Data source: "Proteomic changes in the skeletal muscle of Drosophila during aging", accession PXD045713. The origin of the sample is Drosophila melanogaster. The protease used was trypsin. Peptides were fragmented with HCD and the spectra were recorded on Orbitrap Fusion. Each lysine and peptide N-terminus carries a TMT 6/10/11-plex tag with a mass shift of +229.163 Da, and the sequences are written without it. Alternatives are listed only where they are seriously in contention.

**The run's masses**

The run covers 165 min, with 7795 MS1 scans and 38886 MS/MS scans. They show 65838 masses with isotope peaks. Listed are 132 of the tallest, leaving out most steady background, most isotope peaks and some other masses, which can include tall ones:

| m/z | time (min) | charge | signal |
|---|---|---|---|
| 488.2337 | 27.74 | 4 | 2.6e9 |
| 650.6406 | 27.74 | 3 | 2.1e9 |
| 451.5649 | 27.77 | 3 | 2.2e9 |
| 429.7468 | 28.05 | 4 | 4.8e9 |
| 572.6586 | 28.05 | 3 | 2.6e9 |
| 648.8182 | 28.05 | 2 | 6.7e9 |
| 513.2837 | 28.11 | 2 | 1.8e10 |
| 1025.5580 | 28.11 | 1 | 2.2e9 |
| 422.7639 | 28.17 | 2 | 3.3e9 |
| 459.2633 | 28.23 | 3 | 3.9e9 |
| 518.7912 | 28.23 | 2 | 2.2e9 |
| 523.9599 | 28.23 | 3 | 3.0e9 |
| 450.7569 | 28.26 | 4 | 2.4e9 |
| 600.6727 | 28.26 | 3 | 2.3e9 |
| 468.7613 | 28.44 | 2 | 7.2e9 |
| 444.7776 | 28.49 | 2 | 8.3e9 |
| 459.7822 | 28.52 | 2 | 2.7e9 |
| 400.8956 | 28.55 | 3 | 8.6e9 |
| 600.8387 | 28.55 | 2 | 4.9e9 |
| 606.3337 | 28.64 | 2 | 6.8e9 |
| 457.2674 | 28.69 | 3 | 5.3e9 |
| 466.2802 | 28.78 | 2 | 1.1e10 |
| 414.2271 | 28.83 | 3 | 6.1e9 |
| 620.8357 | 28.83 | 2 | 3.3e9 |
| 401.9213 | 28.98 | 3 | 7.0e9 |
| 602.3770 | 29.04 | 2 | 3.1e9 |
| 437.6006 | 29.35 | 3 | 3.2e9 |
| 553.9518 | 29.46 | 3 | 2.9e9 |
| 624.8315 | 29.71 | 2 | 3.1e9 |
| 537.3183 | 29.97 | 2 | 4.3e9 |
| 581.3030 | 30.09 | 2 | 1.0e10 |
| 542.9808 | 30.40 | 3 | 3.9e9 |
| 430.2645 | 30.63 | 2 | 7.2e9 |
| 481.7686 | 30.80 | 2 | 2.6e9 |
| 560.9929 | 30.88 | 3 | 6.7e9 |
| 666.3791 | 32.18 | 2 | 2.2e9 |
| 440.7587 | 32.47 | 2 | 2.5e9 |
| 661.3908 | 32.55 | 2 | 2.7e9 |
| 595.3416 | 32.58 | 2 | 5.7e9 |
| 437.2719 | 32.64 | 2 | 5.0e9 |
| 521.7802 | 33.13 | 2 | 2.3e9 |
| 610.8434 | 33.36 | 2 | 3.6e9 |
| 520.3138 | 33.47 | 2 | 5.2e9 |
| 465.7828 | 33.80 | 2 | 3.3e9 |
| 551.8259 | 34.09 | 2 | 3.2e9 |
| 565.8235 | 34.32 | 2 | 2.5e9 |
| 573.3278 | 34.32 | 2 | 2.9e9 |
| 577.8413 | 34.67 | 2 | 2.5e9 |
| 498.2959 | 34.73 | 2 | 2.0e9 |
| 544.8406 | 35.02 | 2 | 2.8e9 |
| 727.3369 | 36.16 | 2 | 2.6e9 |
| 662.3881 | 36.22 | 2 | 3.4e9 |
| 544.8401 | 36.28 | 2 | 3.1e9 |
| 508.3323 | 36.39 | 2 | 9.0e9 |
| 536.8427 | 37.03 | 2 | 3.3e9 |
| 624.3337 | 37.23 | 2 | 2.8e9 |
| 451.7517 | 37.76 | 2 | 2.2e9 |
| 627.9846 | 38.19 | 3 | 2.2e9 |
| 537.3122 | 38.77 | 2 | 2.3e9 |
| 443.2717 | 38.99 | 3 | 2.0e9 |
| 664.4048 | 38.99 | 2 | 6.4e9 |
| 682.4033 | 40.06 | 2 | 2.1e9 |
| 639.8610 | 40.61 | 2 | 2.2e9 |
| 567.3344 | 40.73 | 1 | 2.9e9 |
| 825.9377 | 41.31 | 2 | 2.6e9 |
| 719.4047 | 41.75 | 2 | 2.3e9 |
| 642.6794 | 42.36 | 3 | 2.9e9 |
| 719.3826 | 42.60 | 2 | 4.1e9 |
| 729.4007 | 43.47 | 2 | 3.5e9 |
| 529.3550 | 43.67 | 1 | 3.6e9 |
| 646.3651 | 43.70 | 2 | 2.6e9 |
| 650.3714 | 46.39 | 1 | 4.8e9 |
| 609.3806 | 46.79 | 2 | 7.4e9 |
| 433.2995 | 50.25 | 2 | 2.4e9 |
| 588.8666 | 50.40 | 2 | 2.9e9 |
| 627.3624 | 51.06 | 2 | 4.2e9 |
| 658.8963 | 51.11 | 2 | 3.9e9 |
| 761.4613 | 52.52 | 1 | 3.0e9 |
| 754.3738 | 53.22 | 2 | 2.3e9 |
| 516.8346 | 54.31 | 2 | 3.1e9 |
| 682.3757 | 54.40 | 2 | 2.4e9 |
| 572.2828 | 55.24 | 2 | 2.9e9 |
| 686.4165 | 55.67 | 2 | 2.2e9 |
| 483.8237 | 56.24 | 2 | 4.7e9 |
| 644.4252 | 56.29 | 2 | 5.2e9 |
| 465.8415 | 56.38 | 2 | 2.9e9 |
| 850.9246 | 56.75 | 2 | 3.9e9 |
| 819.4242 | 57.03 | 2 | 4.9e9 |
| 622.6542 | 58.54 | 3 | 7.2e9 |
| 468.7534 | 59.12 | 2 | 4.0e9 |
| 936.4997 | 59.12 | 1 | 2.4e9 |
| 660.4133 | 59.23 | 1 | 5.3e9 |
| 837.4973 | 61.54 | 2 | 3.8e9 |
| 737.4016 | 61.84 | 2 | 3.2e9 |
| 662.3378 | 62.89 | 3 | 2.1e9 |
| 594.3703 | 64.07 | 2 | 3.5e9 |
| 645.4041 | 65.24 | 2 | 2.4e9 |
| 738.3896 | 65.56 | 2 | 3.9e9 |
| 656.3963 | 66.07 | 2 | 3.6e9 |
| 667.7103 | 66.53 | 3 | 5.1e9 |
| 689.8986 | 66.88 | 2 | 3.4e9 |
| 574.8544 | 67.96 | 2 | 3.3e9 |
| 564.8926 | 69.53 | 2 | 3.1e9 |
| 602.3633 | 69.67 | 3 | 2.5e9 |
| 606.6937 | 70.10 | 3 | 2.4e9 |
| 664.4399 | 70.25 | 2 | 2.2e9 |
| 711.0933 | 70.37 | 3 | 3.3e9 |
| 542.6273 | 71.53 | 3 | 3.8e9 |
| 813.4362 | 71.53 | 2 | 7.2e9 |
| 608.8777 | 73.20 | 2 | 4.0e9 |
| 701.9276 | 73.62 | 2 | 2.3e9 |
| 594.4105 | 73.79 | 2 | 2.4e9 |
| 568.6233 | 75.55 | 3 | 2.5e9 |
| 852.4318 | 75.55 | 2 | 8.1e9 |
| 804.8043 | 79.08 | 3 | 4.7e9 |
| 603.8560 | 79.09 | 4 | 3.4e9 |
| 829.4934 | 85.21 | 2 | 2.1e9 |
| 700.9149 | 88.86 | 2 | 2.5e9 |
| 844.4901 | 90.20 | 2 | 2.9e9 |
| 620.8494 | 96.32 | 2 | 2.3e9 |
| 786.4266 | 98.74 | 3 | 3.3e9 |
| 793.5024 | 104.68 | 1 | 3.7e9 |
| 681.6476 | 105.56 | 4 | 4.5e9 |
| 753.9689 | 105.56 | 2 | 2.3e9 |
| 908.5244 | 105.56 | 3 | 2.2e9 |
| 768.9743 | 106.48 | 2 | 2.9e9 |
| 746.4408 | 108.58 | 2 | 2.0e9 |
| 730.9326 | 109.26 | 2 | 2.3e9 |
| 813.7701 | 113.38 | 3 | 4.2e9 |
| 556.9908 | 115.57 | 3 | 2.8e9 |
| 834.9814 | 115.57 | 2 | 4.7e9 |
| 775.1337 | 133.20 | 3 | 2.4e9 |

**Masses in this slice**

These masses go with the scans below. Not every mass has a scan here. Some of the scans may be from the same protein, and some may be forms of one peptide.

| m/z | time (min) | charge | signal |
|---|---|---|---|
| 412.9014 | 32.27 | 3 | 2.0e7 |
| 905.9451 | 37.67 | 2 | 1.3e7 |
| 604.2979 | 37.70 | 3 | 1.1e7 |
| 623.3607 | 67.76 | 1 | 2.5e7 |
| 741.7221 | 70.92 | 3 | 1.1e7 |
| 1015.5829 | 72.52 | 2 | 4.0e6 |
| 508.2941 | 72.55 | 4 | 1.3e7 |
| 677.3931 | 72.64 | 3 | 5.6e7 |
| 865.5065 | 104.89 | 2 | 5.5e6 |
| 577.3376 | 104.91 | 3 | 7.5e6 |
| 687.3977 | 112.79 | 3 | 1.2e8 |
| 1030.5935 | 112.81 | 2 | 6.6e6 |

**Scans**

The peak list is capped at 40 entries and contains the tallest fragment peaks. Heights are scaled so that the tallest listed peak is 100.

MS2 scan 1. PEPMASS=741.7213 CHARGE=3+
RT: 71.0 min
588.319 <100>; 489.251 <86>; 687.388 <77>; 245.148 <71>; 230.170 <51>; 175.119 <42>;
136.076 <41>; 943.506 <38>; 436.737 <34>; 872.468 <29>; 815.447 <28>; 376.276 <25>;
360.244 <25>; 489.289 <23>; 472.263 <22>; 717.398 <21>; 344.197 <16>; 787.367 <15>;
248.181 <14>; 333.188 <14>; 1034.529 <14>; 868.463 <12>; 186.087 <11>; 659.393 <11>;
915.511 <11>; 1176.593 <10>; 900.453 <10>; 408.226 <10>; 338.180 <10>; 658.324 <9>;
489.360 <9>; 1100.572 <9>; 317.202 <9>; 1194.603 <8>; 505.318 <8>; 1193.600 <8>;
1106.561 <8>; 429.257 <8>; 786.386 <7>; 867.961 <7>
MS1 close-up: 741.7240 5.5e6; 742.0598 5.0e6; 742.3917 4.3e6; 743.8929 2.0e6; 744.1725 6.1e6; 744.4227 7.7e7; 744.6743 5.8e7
Proposed sequence: SGDVVQGAYSLIEADGTRR
Match confidence: 99%
From: Cuticular protein 64Aa (Cpr64Aa, Q9VZG2)
Marked peaks:
588.319 <100> = b(4); 489.251 <86> = b(3); 687.388 <77> = b(5); 245.148 <71> = y(4)^2; 230.170 <51> = cleaved tag; 175.119 <42> = y(1);
136.076 <41> = imm. Y; 943.506 <38> = b(8); 436.737 <34> = unassigned; 872.468 <29> = b(7); 815.447 <28> = b(6); 376.276 <25> = unassigned;
360.244 <25> = unassigned; 489.289 <23> = y(4); 472.263 <22> = y(4)-NH3; 717.398 <21> = unassigned; 344.197 <16> = unassigned; 787.367 <15> = y(7)-NH3;
248.181 <14> = unassigned; 333.188 <14> = unassigned; 1034.529 <14> = unassigned; 868.463 <12> = y(16)^2 13C; 186.087 <11> = internal QG; 659.393 <11> = a(5);
915.511 <11> = a(8); 1176.593 <10> = unassigned; 900.453 <10> = y(8)-NH3; 408.226 <10> = unassigned; 338.180 <10> = y(6)^2; 658.324 <9> = y(6)-NH3;
489.360 <9> = unassigned; 1100.572 <9> = y(10)-NH3; 317.202 <9> = b(1); 1194.603 <8> = b(10) 13C; 505.318 <8> = unassigned; 1193.600 <8> = b(10);
1106.561 <8> = b(9); 429.257 <8> = unassigned; 786.386 <7> = y(7)-H2O; 867.961 <7> = y(16)^2

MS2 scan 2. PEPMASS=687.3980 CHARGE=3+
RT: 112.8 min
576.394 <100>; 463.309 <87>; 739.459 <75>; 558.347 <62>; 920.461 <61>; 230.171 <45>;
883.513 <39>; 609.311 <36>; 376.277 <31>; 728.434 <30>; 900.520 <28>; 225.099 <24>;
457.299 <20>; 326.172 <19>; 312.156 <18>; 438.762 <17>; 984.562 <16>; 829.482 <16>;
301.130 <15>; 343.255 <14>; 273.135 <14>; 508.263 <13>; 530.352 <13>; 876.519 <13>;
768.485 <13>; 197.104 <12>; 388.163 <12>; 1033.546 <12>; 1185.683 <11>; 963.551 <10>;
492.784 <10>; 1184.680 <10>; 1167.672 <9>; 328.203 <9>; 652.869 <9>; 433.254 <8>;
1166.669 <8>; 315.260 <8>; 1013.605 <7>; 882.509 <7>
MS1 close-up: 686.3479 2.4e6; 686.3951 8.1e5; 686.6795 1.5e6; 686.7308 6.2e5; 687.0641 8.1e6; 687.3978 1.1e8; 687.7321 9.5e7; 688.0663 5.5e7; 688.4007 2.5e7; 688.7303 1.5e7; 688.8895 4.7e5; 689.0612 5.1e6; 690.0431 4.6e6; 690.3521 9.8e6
Proposed sequence: LNTPLDTLSHYLSK
Match confidence: 99%
From: Alpha-aminoadipic semialdehyde synthase, mitochondrial (BEST:CK02318, Q6NP53)
Marked peaks:
576.394 <100> = y(3); 463.309 <87> = y(2); 739.459 <75> = y(4); 558.347 <62> = b(3); 920.461 <61> = unassigned; 230.171 <45> = cleaved tag;
883.513 <39> = b(6); 609.311 <36> = unassigned; 376.277 <31> = y(1); 728.434 <30> = unassigned; 900.520 <28> = unassigned; 225.099 <24> = internal SH;
457.299 <20> = b(2); 326.172 <19> = internal PLD; 312.156 <18> = unassigned; 438.762 <17> = y(5)^2; 984.562 <16> = b(7); 829.482 <16> = unassigned;
301.130 <15> = internal HY; 343.255 <14> = b(1); 273.135 <14> = internal HY-CO; 508.263 <13> = unassigned; 530.352 <13> = a(3); 876.519 <13> = y(5);
768.485 <13> = b(5); 197.104 <12> = internal SH-CO; 388.163 <12> = internal SHY; 1033.546 <12> = unassigned; 1185.683 <11> = b(9) 13C; 963.551 <10> = y(6);
492.784 <10> = unassigned; 1184.680 <10> = b(9); 1167.672 <9> = b(9)-H2O 13C; 328.203 <9> = unassigned; 652.869 <9> = unassigned; 433.254 <8> = unassigned;
1166.669 <8> = b(9)-H2O; 315.260 <8> = a(1); 1013.605 <7> = unassigned; 882.509 <7> = unassigned

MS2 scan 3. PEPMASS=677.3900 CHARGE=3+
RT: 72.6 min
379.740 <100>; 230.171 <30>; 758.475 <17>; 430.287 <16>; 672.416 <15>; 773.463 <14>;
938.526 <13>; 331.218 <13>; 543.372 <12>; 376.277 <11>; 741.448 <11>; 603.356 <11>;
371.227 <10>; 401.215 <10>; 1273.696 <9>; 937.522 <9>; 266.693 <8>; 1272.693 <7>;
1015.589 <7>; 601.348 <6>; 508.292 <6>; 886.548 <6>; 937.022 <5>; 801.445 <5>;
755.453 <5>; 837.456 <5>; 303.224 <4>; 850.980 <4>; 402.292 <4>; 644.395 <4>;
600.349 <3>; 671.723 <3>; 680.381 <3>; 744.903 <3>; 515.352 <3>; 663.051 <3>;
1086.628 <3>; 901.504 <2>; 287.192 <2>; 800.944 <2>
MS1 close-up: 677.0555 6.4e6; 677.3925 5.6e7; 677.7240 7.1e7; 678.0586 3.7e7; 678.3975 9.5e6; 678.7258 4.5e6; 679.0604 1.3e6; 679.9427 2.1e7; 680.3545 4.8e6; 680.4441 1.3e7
Proposed sequence: TVIETLEAADPERK
Match confidence: 99%
From: Probable prefoldin subunit 2 (Pfdn2, Q9VTE5)
Marked peaks:
379.740 <100> = y(4)^2; 230.171 <30> = cleaved tag; 758.475 <17> = y(4); 430.287 <16> = b(2); 672.416 <15> = b(4); 773.463 <14> = b(5);
938.526 <13> = unassigned; 331.218 <13> = b(1); 543.372 <12> = b(3); 376.277 <11> = y(1); 741.448 <11> = y(4)-NH3; 603.356 <11> = unassigned;
371.227 <10> = y(4)-NH3^2; 401.215 <10> = unassigned; 1273.696 <9> = b(10) 13C; 937.522 <9> = unassigned; 266.693 <8> = y(2)^2; 1272.693 <7> = b(10);
1015.589 <7> = b(7); 601.348 <6> = unassigned; 508.292 <6> = y(7)^2; 886.548 <6> = b(6); 937.022 <5> = unassigned; 801.445 <5> = unassigned;
755.453 <5> = b(5)-H2O; 837.456 <5> = unassigned; 303.224 <4> = a(1); 850.980 <4> = unassigned; 402.292 <4> = a(2); 644.395 <4> = y(3)-NH3;
600.349 <3> = unassigned; 671.723 <3> = prec-NH3^3; 680.381 <3> = unassigned; 744.903 <3> = unassigned; 515.352 <3> = y(2)-NH3; 663.051 <3> = unassigned;
1086.628 <3> = b(8); 901.504 <2> = unassigned; 287.192 <2> = unassigned; 800.944 <2> = y(12)^2

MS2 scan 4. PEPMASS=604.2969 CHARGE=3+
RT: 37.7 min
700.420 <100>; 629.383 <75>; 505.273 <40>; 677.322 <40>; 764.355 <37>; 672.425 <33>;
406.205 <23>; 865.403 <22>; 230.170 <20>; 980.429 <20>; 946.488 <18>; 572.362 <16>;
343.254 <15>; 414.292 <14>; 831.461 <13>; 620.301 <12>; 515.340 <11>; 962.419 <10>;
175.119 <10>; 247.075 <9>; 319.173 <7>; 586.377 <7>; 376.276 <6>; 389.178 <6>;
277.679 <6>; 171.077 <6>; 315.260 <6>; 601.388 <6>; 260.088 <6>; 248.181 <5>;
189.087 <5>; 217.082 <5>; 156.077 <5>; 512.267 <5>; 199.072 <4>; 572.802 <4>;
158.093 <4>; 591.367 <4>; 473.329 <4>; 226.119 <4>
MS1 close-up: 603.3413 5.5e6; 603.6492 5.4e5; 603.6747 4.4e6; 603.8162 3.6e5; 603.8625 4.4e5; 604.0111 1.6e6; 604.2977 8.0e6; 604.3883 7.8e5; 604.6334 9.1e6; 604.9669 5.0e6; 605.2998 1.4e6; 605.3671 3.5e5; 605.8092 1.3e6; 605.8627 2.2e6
Proposed sequence: LATGGAMDTSGDVSGSR
Match confidence: 99%
From: Longitudinals lacking protein, isoform G (lola, P42283)
Marked peaks:
700.420 <100> = b(6); 629.383 <75> = b(5); 505.273 <40> = y(5); 677.322 <40> = y(7); 764.355 <37> = y(8); 672.425 <33> = a(6);
406.205 <23> = y(4); 865.403 <22> = y(9); 230.170 <20> = cleaved tag; 980.429 <20> = y(10); 946.488 <18> = b(8); 572.362 <16> = b(4);
343.254 <15> = b(1); 414.292 <14> = b(2); 831.461 <13> = b(7); 620.301 <12> = y(6); 515.340 <11> = b(3); 962.419 <10> = y(10)-H2O;
175.119 <10> = y(1); 247.075 <9> = internal MD; 319.173 <7> = y(3); 586.377 <7> = unassigned; 376.276 <6> = unassigned; 389.178 <6> = y(4)-NH3;
277.679 <6> = unassigned; 171.077 <6> = internal TS-H2O; 315.260 <6> = a(1); 601.388 <6> = a(5); 260.088 <6> = internal SGD; 248.181 <5> = unassigned;
189.087 <5> = internal TS; 217.082 <5> = internal DT; 156.077 <5> = unassigned; 512.267 <5> = unassigned; 199.072 <4> = internal DT-H2O; 572.802 <4> = unassigned;
158.093 <4> = y(1)-NH3; 591.367 <4> = unassigned; 473.329 <4> = unassigned; 226.119 <4> = unassigned

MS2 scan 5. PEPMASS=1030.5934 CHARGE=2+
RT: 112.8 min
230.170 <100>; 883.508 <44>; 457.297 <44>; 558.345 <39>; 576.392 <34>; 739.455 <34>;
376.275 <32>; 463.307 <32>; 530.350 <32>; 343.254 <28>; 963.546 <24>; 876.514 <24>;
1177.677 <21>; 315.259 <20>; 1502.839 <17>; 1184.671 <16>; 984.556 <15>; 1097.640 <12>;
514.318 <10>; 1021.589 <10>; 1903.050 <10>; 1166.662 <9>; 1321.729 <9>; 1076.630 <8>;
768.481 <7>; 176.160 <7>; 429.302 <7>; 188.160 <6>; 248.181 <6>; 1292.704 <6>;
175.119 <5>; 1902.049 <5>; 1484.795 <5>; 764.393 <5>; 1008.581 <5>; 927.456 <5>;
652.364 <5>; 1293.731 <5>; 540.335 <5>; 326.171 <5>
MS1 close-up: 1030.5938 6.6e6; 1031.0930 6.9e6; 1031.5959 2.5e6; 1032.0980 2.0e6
Same neutral mass as scan 2, at another charge and at about the same time. The peaks in common include scan 2's b(7), b(9), y(1), y(2), y(3), y(4), y(5) and y(6).
Proposed sequence: LNTPLDTLSHYLSK
Match confidence: 99%
From: Alpha-aminoadipic semialdehyde synthase, mitochondrial (BEST:CK02318, Q6NP53)
Marked peaks:
230.170 <100> = cleaved tag; 883.508 <44> = b(6); 457.297 <44> = b(2); 558.345 <39> = b(3); 576.392 <34> = y(3); 739.455 <34> = y(4);
376.275 <32> = y(1); 463.307 <32> = y(2); 530.350 <32> = a(3); 343.254 <28> = b(1); 963.546 <24> = y(6); 876.514 <24> = y(5);
1177.677 <21> = y(8); 315.259 <20> = a(1); 1502.839 <17> = y(11); 1184.671 <16> = b(9); 984.556 <15> = b(7); 1097.640 <12> = b(8);
514.318 <10> = unassigned; 1021.589 <10> = prec-H2O^2; 1903.050 <10> = unassigned; 1166.662 <9> = b(9)-H2O; 1321.729 <9> = b(10); 1076.630 <8> = y(7);
768.481 <7> = b(5); 176.160 <7> = unassigned; 429.302 <7> = a(2); 188.160 <6> = unassigned; 248.181 <6> = unassigned; 1292.704 <6> = y(9);
175.119 <5> = unassigned; 1902.049 <5> = unassigned; 1484.795 <5> = b(11); 764.393 <5> = unassigned; 1008.581 <5> = unassigned; 927.456 <5> = unassigned;
652.364 <5> = b(10)-H2O^2; 1293.731 <5> = a(10); 540.335 <5> = b(3)-H2O; 326.171 <5> = internal PLD

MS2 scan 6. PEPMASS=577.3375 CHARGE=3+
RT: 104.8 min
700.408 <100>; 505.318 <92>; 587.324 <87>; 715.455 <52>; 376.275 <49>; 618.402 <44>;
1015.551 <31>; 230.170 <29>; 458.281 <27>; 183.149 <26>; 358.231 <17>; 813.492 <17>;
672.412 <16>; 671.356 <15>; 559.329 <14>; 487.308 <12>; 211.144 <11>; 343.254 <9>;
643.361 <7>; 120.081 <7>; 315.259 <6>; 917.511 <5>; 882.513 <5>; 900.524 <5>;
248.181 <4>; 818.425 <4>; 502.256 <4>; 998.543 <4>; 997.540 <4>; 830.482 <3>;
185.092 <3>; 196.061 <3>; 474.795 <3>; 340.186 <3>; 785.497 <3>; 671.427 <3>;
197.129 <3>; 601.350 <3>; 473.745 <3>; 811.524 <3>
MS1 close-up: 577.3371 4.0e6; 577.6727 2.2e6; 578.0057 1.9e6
Proposed sequence: IIDEVESPLEK
Match confidence: 90%
From: Golden goal (gogo, Q9VWA7)
Marked peaks:
700.408 <100> = b(4); 505.318 <92> = y(2); 587.324 <87> = unassigned; 715.455 <52> = y(4); 376.275 <49> = y(1); 618.402 <44> = y(3);
1015.551 <31> = b(7); 230.170 <29> = cleaved tag; 458.281 <27> = unassigned; 183.149 <26> = internal PL-CO; 358.231 <17> = y(4)^2; 813.492 <17> = unassigned;
672.412 <16> = a(4); 671.356 <15> = unassigned; 559.329 <14> = unassigned; 487.308 <12> = y(2)-H2O; 211.144 <11> = internal PL; 343.254 <9> = b(1);
643.361 <7> = unassigned; 120.081 <7> = unassigned; 315.259 <6> = a(1); 917.511 <5> = unassigned; 882.513 <5> = unassigned; 900.524 <5> = unassigned;
248.181 <4> = unassigned; 818.425 <4> = unassigned; 502.256 <4> = unassigned; 998.543 <4> = b(7)-H2O 13C; 997.540 <4> = b(7)-H2O; 830.482 <3> = unassigned;
185.092 <3> = internal SP; 196.061 <3> = unassigned; 474.795 <3> = unassigned; 340.186 <3> = internal PLE; 785.497 <3> = unassigned; 671.427 <3> = unassigned;
197.129 <3> = unassigned; 601.350 <3> = unassigned; 473.745 <3> = unassigned; 811.524 <3> = unassigned

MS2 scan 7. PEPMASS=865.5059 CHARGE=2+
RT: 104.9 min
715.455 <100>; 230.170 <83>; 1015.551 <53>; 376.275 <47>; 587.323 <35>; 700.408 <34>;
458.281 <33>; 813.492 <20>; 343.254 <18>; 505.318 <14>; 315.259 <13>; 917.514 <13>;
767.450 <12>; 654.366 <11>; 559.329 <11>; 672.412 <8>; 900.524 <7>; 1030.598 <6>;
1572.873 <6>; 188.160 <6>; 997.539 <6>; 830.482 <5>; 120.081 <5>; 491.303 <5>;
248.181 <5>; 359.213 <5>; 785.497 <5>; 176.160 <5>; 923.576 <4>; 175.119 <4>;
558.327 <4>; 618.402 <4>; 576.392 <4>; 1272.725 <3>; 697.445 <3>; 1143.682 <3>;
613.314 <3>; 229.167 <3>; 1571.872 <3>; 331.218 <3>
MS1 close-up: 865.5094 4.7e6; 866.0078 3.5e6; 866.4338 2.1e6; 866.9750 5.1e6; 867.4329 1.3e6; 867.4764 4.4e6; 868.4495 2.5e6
The same neutral mass as scan 6, in a different charge state and at about the same time. Shared peaks include scan 6's b(1), b(4), b(7), y(1), y(2), y(3) and y(4).
Proposed sequence: IIDEVESPLEK
Match confidence: 60%
Also possible: IDIEVESPLEK, 30%
From: Golden goal (gogo, Q9VWA7), if the peptide is right
Marked peaks (top candidate):
715.455 <100> = y(4); 230.170 <83> = cleaved tag; 1015.551 <53> = b(7); 376.275 <47> = y(1); 587.323 <35> = unassigned; 700.408 <34> = b(4);
458.281 <33> = unassigned; 813.492 <20> = unassigned; 343.254 <18> = b(1); 505.318 <14> = y(2); 315.259 <13> = a(1); 917.514 <13> = unassigned;
767.450 <12> = unassigned; 654.366 <11> = unassigned; 559.329 <11> = unassigned; 672.412 <8> = a(4); 900.524 <7> = unassigned; 1030.598 <6> = y(7);
1572.873 <6> = unassigned; 188.160 <6> = unassigned; 997.539 <6> = b(7)-H2O; 830.482 <5> = unassigned; 120.081 <5> = unassigned; 491.303 <5> = unassigned;
248.181 <5> = unassigned; 359.213 <5> = unassigned; 785.497 <5> = unassigned; 176.160 <5> = unassigned; 923.576 <4> = unassigned; 175.119 <4> = unassigned;
558.327 <4> = unassigned; 618.402 <4> = y(3); 576.392 <4> = unassigned; 1272.725 <3> = unassigned; 697.445 <3> = y(4)-H2O; 1143.682 <3> = unassigned;
613.314 <3> = unassigned; 229.167 <3> = unassigned; 1571.872 <3> = unassigned; 331.218 <3> = unassigned

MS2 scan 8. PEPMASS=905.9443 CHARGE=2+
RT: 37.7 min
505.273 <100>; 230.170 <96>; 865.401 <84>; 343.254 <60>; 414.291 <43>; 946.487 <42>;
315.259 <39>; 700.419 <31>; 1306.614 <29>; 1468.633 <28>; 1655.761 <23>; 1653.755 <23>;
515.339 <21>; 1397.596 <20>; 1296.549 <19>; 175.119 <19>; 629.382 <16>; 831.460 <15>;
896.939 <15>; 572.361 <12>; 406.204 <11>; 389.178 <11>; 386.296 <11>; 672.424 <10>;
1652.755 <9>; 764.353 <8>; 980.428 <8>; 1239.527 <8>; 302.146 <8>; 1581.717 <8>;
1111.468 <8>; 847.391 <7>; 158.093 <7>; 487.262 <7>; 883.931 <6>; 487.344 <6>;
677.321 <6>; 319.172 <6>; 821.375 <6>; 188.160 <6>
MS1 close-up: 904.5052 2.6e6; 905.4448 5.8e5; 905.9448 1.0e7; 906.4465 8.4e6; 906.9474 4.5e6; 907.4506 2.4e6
Same neutral mass as scan 4, at another charge and at about the same time. Recurring here: that scan's y(1), y(3), y(4), y(5), y(7), y(8), y(9) and y(10).
Proposed sequence: LATGGAMDTSGDVSGSR
Match confidence: 99%
From: Longitudinals lacking protein, isoform G (lola, P42283)
Marked peaks:
505.273 <100> = y(5); 230.170 <96> = cleaved tag; 865.401 <84> = y(9); 343.254 <60> = b(1); 414.291 <43> = b(2); 946.487 <42> = b(8);
315.259 <39> = a(1); 700.419 <31> = b(6); 1306.614 <29> = b(12); 1468.633 <28> = y(16); 1655.761 <23> = unassigned; 1653.755 <23> = unassigned;
515.339 <21> = b(3); 1397.596 <20> = y(15); 1296.549 <19> = y(14); 175.119 <19> = y(1); 629.382 <16> = b(5); 831.460 <15> = b(7);
896.939 <15> = prec-H2O^2; 572.361 <12> = b(4); 406.204 <11> = y(4); 389.178 <11> = y(4)-NH3; 386.296 <11> = a(2); 672.424 <10> = a(6);
1652.755 <9> = unassigned; 764.353 <8> = y(8); 980.428 <8> = y(10); 1239.527 <8> = y(13); 302.146 <8> = y(3)-NH3; 1581.717 <8> = unassigned;
1111.468 <8> = y(11); 847.391 <7> = y(9)-H2O; 158.093 <7> = y(1)-NH3; 487.262 <7> = y(5)-H2O; 883.931 <6> = unassigned; 487.344 <6> = a(3);
677.321 <6> = y(7); 319.172 <6> = y(3); 821.375 <6> = unassigned; 188.160 <6> = unassigned

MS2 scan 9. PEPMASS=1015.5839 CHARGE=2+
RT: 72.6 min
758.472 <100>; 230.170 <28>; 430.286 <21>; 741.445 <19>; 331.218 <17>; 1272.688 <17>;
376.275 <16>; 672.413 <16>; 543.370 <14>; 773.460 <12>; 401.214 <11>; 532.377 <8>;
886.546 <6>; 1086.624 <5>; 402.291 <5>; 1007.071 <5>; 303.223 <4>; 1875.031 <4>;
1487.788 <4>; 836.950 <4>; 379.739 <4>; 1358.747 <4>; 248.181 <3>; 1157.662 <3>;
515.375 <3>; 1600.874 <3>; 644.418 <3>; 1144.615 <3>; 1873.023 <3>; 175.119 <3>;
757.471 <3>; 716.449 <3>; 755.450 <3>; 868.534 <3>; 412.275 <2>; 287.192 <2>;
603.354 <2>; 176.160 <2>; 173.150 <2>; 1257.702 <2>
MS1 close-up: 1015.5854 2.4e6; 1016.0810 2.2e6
Same neutral mass as scan 3, at another charge and at about the same time. Shared peaks include that scan's b(3), b(4), b(5), b(6), b(8), b(10), y(1) and y(4).
Proposed sequence: TVIETLEAADPERK
Match confidence: 99%
From: Probable prefoldin subunit 2 (Pfdn2, Q9VTE5)
Marked peaks:
758.472 <100> = y(4); 230.170 <28> = cleaved tag; 430.286 <21> = b(2); 741.445 <19> = y(4)-NH3; 331.218 <17> = b(1); 1272.688 <17> = b(10);
376.275 <16> = y(1); 672.413 <16> = b(4); 543.370 <14> = b(3); 773.460 <12> = b(5); 401.214 <11> = unassigned; 532.377 <8> = y(2);
886.546 <6> = b(6); 1086.624 <5> = b(8); 402.291 <5> = a(2); 1007.071 <5> = prec-NH3^2; 303.223 <4> = a(1); 1875.031 <4> = unassigned;
1487.788 <4> = y(11); 836.950 <4> = unassigned; 379.739 <4> = unassigned; 1358.747 <4> = y(10); 248.181 <3> = unassigned; 1157.662 <3> = b(9);
515.375 <3> = a(3); 1600.874 <3> = y(12); 644.418 <3> = a(4); 1144.615 <3> = y(8); 1873.023 <3> = unassigned; 175.119 <3> = unassigned;
757.471 <3> = unassigned; 716.449 <3> = unassigned; 755.450 <3> = b(5)-H2O; 868.534 <3> = b(6)-H2O; 412.275 <2> = b(2)-H2O; 287.192 <2> = unassigned;
603.354 <2> = unassigned; 176.160 <2> = unassigned; 173.150 <2> = unassigned; 1257.702 <2> = y(9)

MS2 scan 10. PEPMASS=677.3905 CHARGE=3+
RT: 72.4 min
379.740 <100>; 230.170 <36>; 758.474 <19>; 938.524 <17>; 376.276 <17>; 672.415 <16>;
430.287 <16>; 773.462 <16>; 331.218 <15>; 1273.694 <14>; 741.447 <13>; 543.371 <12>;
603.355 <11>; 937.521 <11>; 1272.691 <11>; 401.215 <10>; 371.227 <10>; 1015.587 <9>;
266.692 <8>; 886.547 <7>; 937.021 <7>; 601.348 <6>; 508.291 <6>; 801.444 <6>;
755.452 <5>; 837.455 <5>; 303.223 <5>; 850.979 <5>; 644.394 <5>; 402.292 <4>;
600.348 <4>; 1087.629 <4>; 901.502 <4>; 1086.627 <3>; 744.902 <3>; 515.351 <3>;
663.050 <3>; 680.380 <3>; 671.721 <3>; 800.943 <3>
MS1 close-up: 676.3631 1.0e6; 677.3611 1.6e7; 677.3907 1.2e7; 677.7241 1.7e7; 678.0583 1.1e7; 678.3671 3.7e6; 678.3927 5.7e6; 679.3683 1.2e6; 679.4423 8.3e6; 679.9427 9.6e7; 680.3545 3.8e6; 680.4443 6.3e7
The same precursor as scan 3 and at about the same time. Shared peaks include that scan's b(8), b(10), y(1), y(2)^2, y(4), y(4)^2, y(7)^2 and y(12)^2.
Proposed sequence: TVIETLEAADPERK
Match confidence: 99%
From: Probable prefoldin subunit 2 (Pfdn2, Q9VTE5)
Marked peaks:
379.740 <100> = y(4)^2; 230.170 <36> = cleaved tag; 758.474 <19> = y(4); 938.524 <17> = unassigned; 376.276 <17> = y(1); 672.415 <16> = b(4);
430.287 <16> = b(2); 773.462 <16> = b(5); 331.218 <15> = b(1); 1273.694 <14> = b(10) 13C; 741.447 <13> = y(4)-NH3; 543.371 <12> = b(3);
603.355 <11> = unassigned; 937.521 <11> = unassigned; 1272.691 <11> = b(10); 401.215 <10> = unassigned; 371.227 <10> = y(4)-NH3^2; 1015.587 <9> = b(7);
266.692 <8> = y(2)^2; 886.547 <7> = b(6); 937.021 <7> = unassigned; 601.348 <6> = unassigned; 508.291 <6> = y(7)^2; 801.444 <6> = unassigned;
755.452 <5> = b(5)-H2O; 837.455 <5> = unassigned; 303.223 <5> = a(1); 850.979 <5> = unassigned; 644.394 <5> = y(3)-NH3; 402.292 <4> = a(2);
600.348 <4> = unassigned; 1087.629 <4> = b(8) 13C; 901.502 <4> = unassigned; 1086.627 <3> = b(8); 744.902 <3> = unassigned; 515.351 <3> = y(2)-NH3;
663.050 <3> = unassigned; 680.380 <3> = unassigned; 671.721 <3> = prec-NH3^3; 800.943 <3> = y(12)^2

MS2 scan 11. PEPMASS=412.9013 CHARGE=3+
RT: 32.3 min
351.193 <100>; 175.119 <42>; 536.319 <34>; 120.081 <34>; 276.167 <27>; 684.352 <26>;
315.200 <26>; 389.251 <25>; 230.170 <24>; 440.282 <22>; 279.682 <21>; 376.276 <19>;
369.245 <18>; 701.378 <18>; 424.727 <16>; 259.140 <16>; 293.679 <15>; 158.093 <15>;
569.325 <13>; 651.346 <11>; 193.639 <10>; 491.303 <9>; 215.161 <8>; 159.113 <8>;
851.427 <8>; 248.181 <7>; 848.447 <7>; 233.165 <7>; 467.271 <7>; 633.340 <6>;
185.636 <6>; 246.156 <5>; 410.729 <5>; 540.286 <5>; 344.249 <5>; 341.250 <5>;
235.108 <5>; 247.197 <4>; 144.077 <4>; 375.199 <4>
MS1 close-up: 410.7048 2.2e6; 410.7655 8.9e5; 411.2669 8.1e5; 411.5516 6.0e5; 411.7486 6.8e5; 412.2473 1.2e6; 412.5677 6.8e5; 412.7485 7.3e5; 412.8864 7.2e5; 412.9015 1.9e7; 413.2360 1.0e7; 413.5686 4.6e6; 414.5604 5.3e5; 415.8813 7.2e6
Proposed sequence: RAEDFITR
Match confidence: 99%
From: BcDNA.GH08420 (Dmel\CG9631, Q9Y122)
Marked peaks:
351.193 <100> = b(4)^2; 175.119 <42> = y(1); 536.319 <34> = y(4); 120.081 <34> = imm. F; 276.167 <27> = y(2); 684.352 <26> = b(4)-NH3;
315.200 <26> = unassigned; 389.251 <25> = y(3); 230.170 <24> = cleaved tag; 440.282 <22> = b(2)-NH3; 279.682 <21> = unassigned; 376.276 <19> = unassigned;
369.245 <18> = unassigned; 701.378 <18> = b(4); 424.727 <16> = b(5)^2; 259.140 <16> = y(2)-NH3; 293.679 <15> = b(3)^2; 158.093 <15> = y(1)-NH3;
569.325 <13> = b(3)-NH3; 651.346 <11> = y(5); 193.639 <10> = b(1)^2; 491.303 <9> = unassigned; 215.161 <8> = unassigned; 159.113 <8> = unassigned;
851.427 <8> = y(7); 248.181 <7> = unassigned; 848.447 <7> = b(5); 233.165 <7> = unassigned; 467.271 <7> = unassigned; 633.340 <6> = y(5)-H2O;
185.636 <6> = unassigned; 246.156 <5> = unassigned; 410.729 <5> = unassigned; 540.286 <5> = unassigned; 344.249 <5> = unassigned; 341.250 <5> = unassigned;
235.108 <5> = unassigned; 247.197 <4> = unassigned; 144.077 <4> = unassigned; 375.199 <4> = unassigned

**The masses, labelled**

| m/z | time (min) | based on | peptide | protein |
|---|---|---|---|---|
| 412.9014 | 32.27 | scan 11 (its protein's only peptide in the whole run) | RAEDFITR | BcDNA.GH08420 (Q9Y122) (rests on one peptide) |
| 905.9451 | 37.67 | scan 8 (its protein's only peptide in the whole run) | LATGGAMDTSGDVSGSR | lola (rests on one peptide) |
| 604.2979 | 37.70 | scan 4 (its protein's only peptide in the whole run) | LATGGAMDTSGDVSGSR | lola (rests on one peptide) |
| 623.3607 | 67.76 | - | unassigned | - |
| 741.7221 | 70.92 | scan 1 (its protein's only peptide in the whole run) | SGDVVQGAYSLIEADGTRR | Cpr64Aa (rests on one peptide) |
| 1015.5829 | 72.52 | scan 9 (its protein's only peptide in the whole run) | TVIETLEAADPERK | Pfdn2 (rests on one peptide) |
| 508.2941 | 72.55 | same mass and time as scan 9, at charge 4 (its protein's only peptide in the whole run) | TVIETLEAADPERK | Pfdn2 (rests on one peptide) |
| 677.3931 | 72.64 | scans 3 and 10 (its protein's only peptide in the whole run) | TVIETLEAADPERK | Pfdn2 (rests on one peptide) |
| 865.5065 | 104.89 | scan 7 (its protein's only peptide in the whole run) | IIDEVESPLEK (uncertain) | gogo, if the peptide is right (rests on one peptide) |
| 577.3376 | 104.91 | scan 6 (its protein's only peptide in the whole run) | IIDEVESPLEK | gogo (rests on one peptide) |
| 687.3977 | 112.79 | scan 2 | LNTPLDTLSHYLSK | Alpha-aminoadipic semialdehyde synthase, mitochondrial (Q6NP53) |
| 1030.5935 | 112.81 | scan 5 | LNTPLDTLSHYLSK | Alpha-aminoadipic semialdehyde synthase, mitochondrial (Q6NP53) |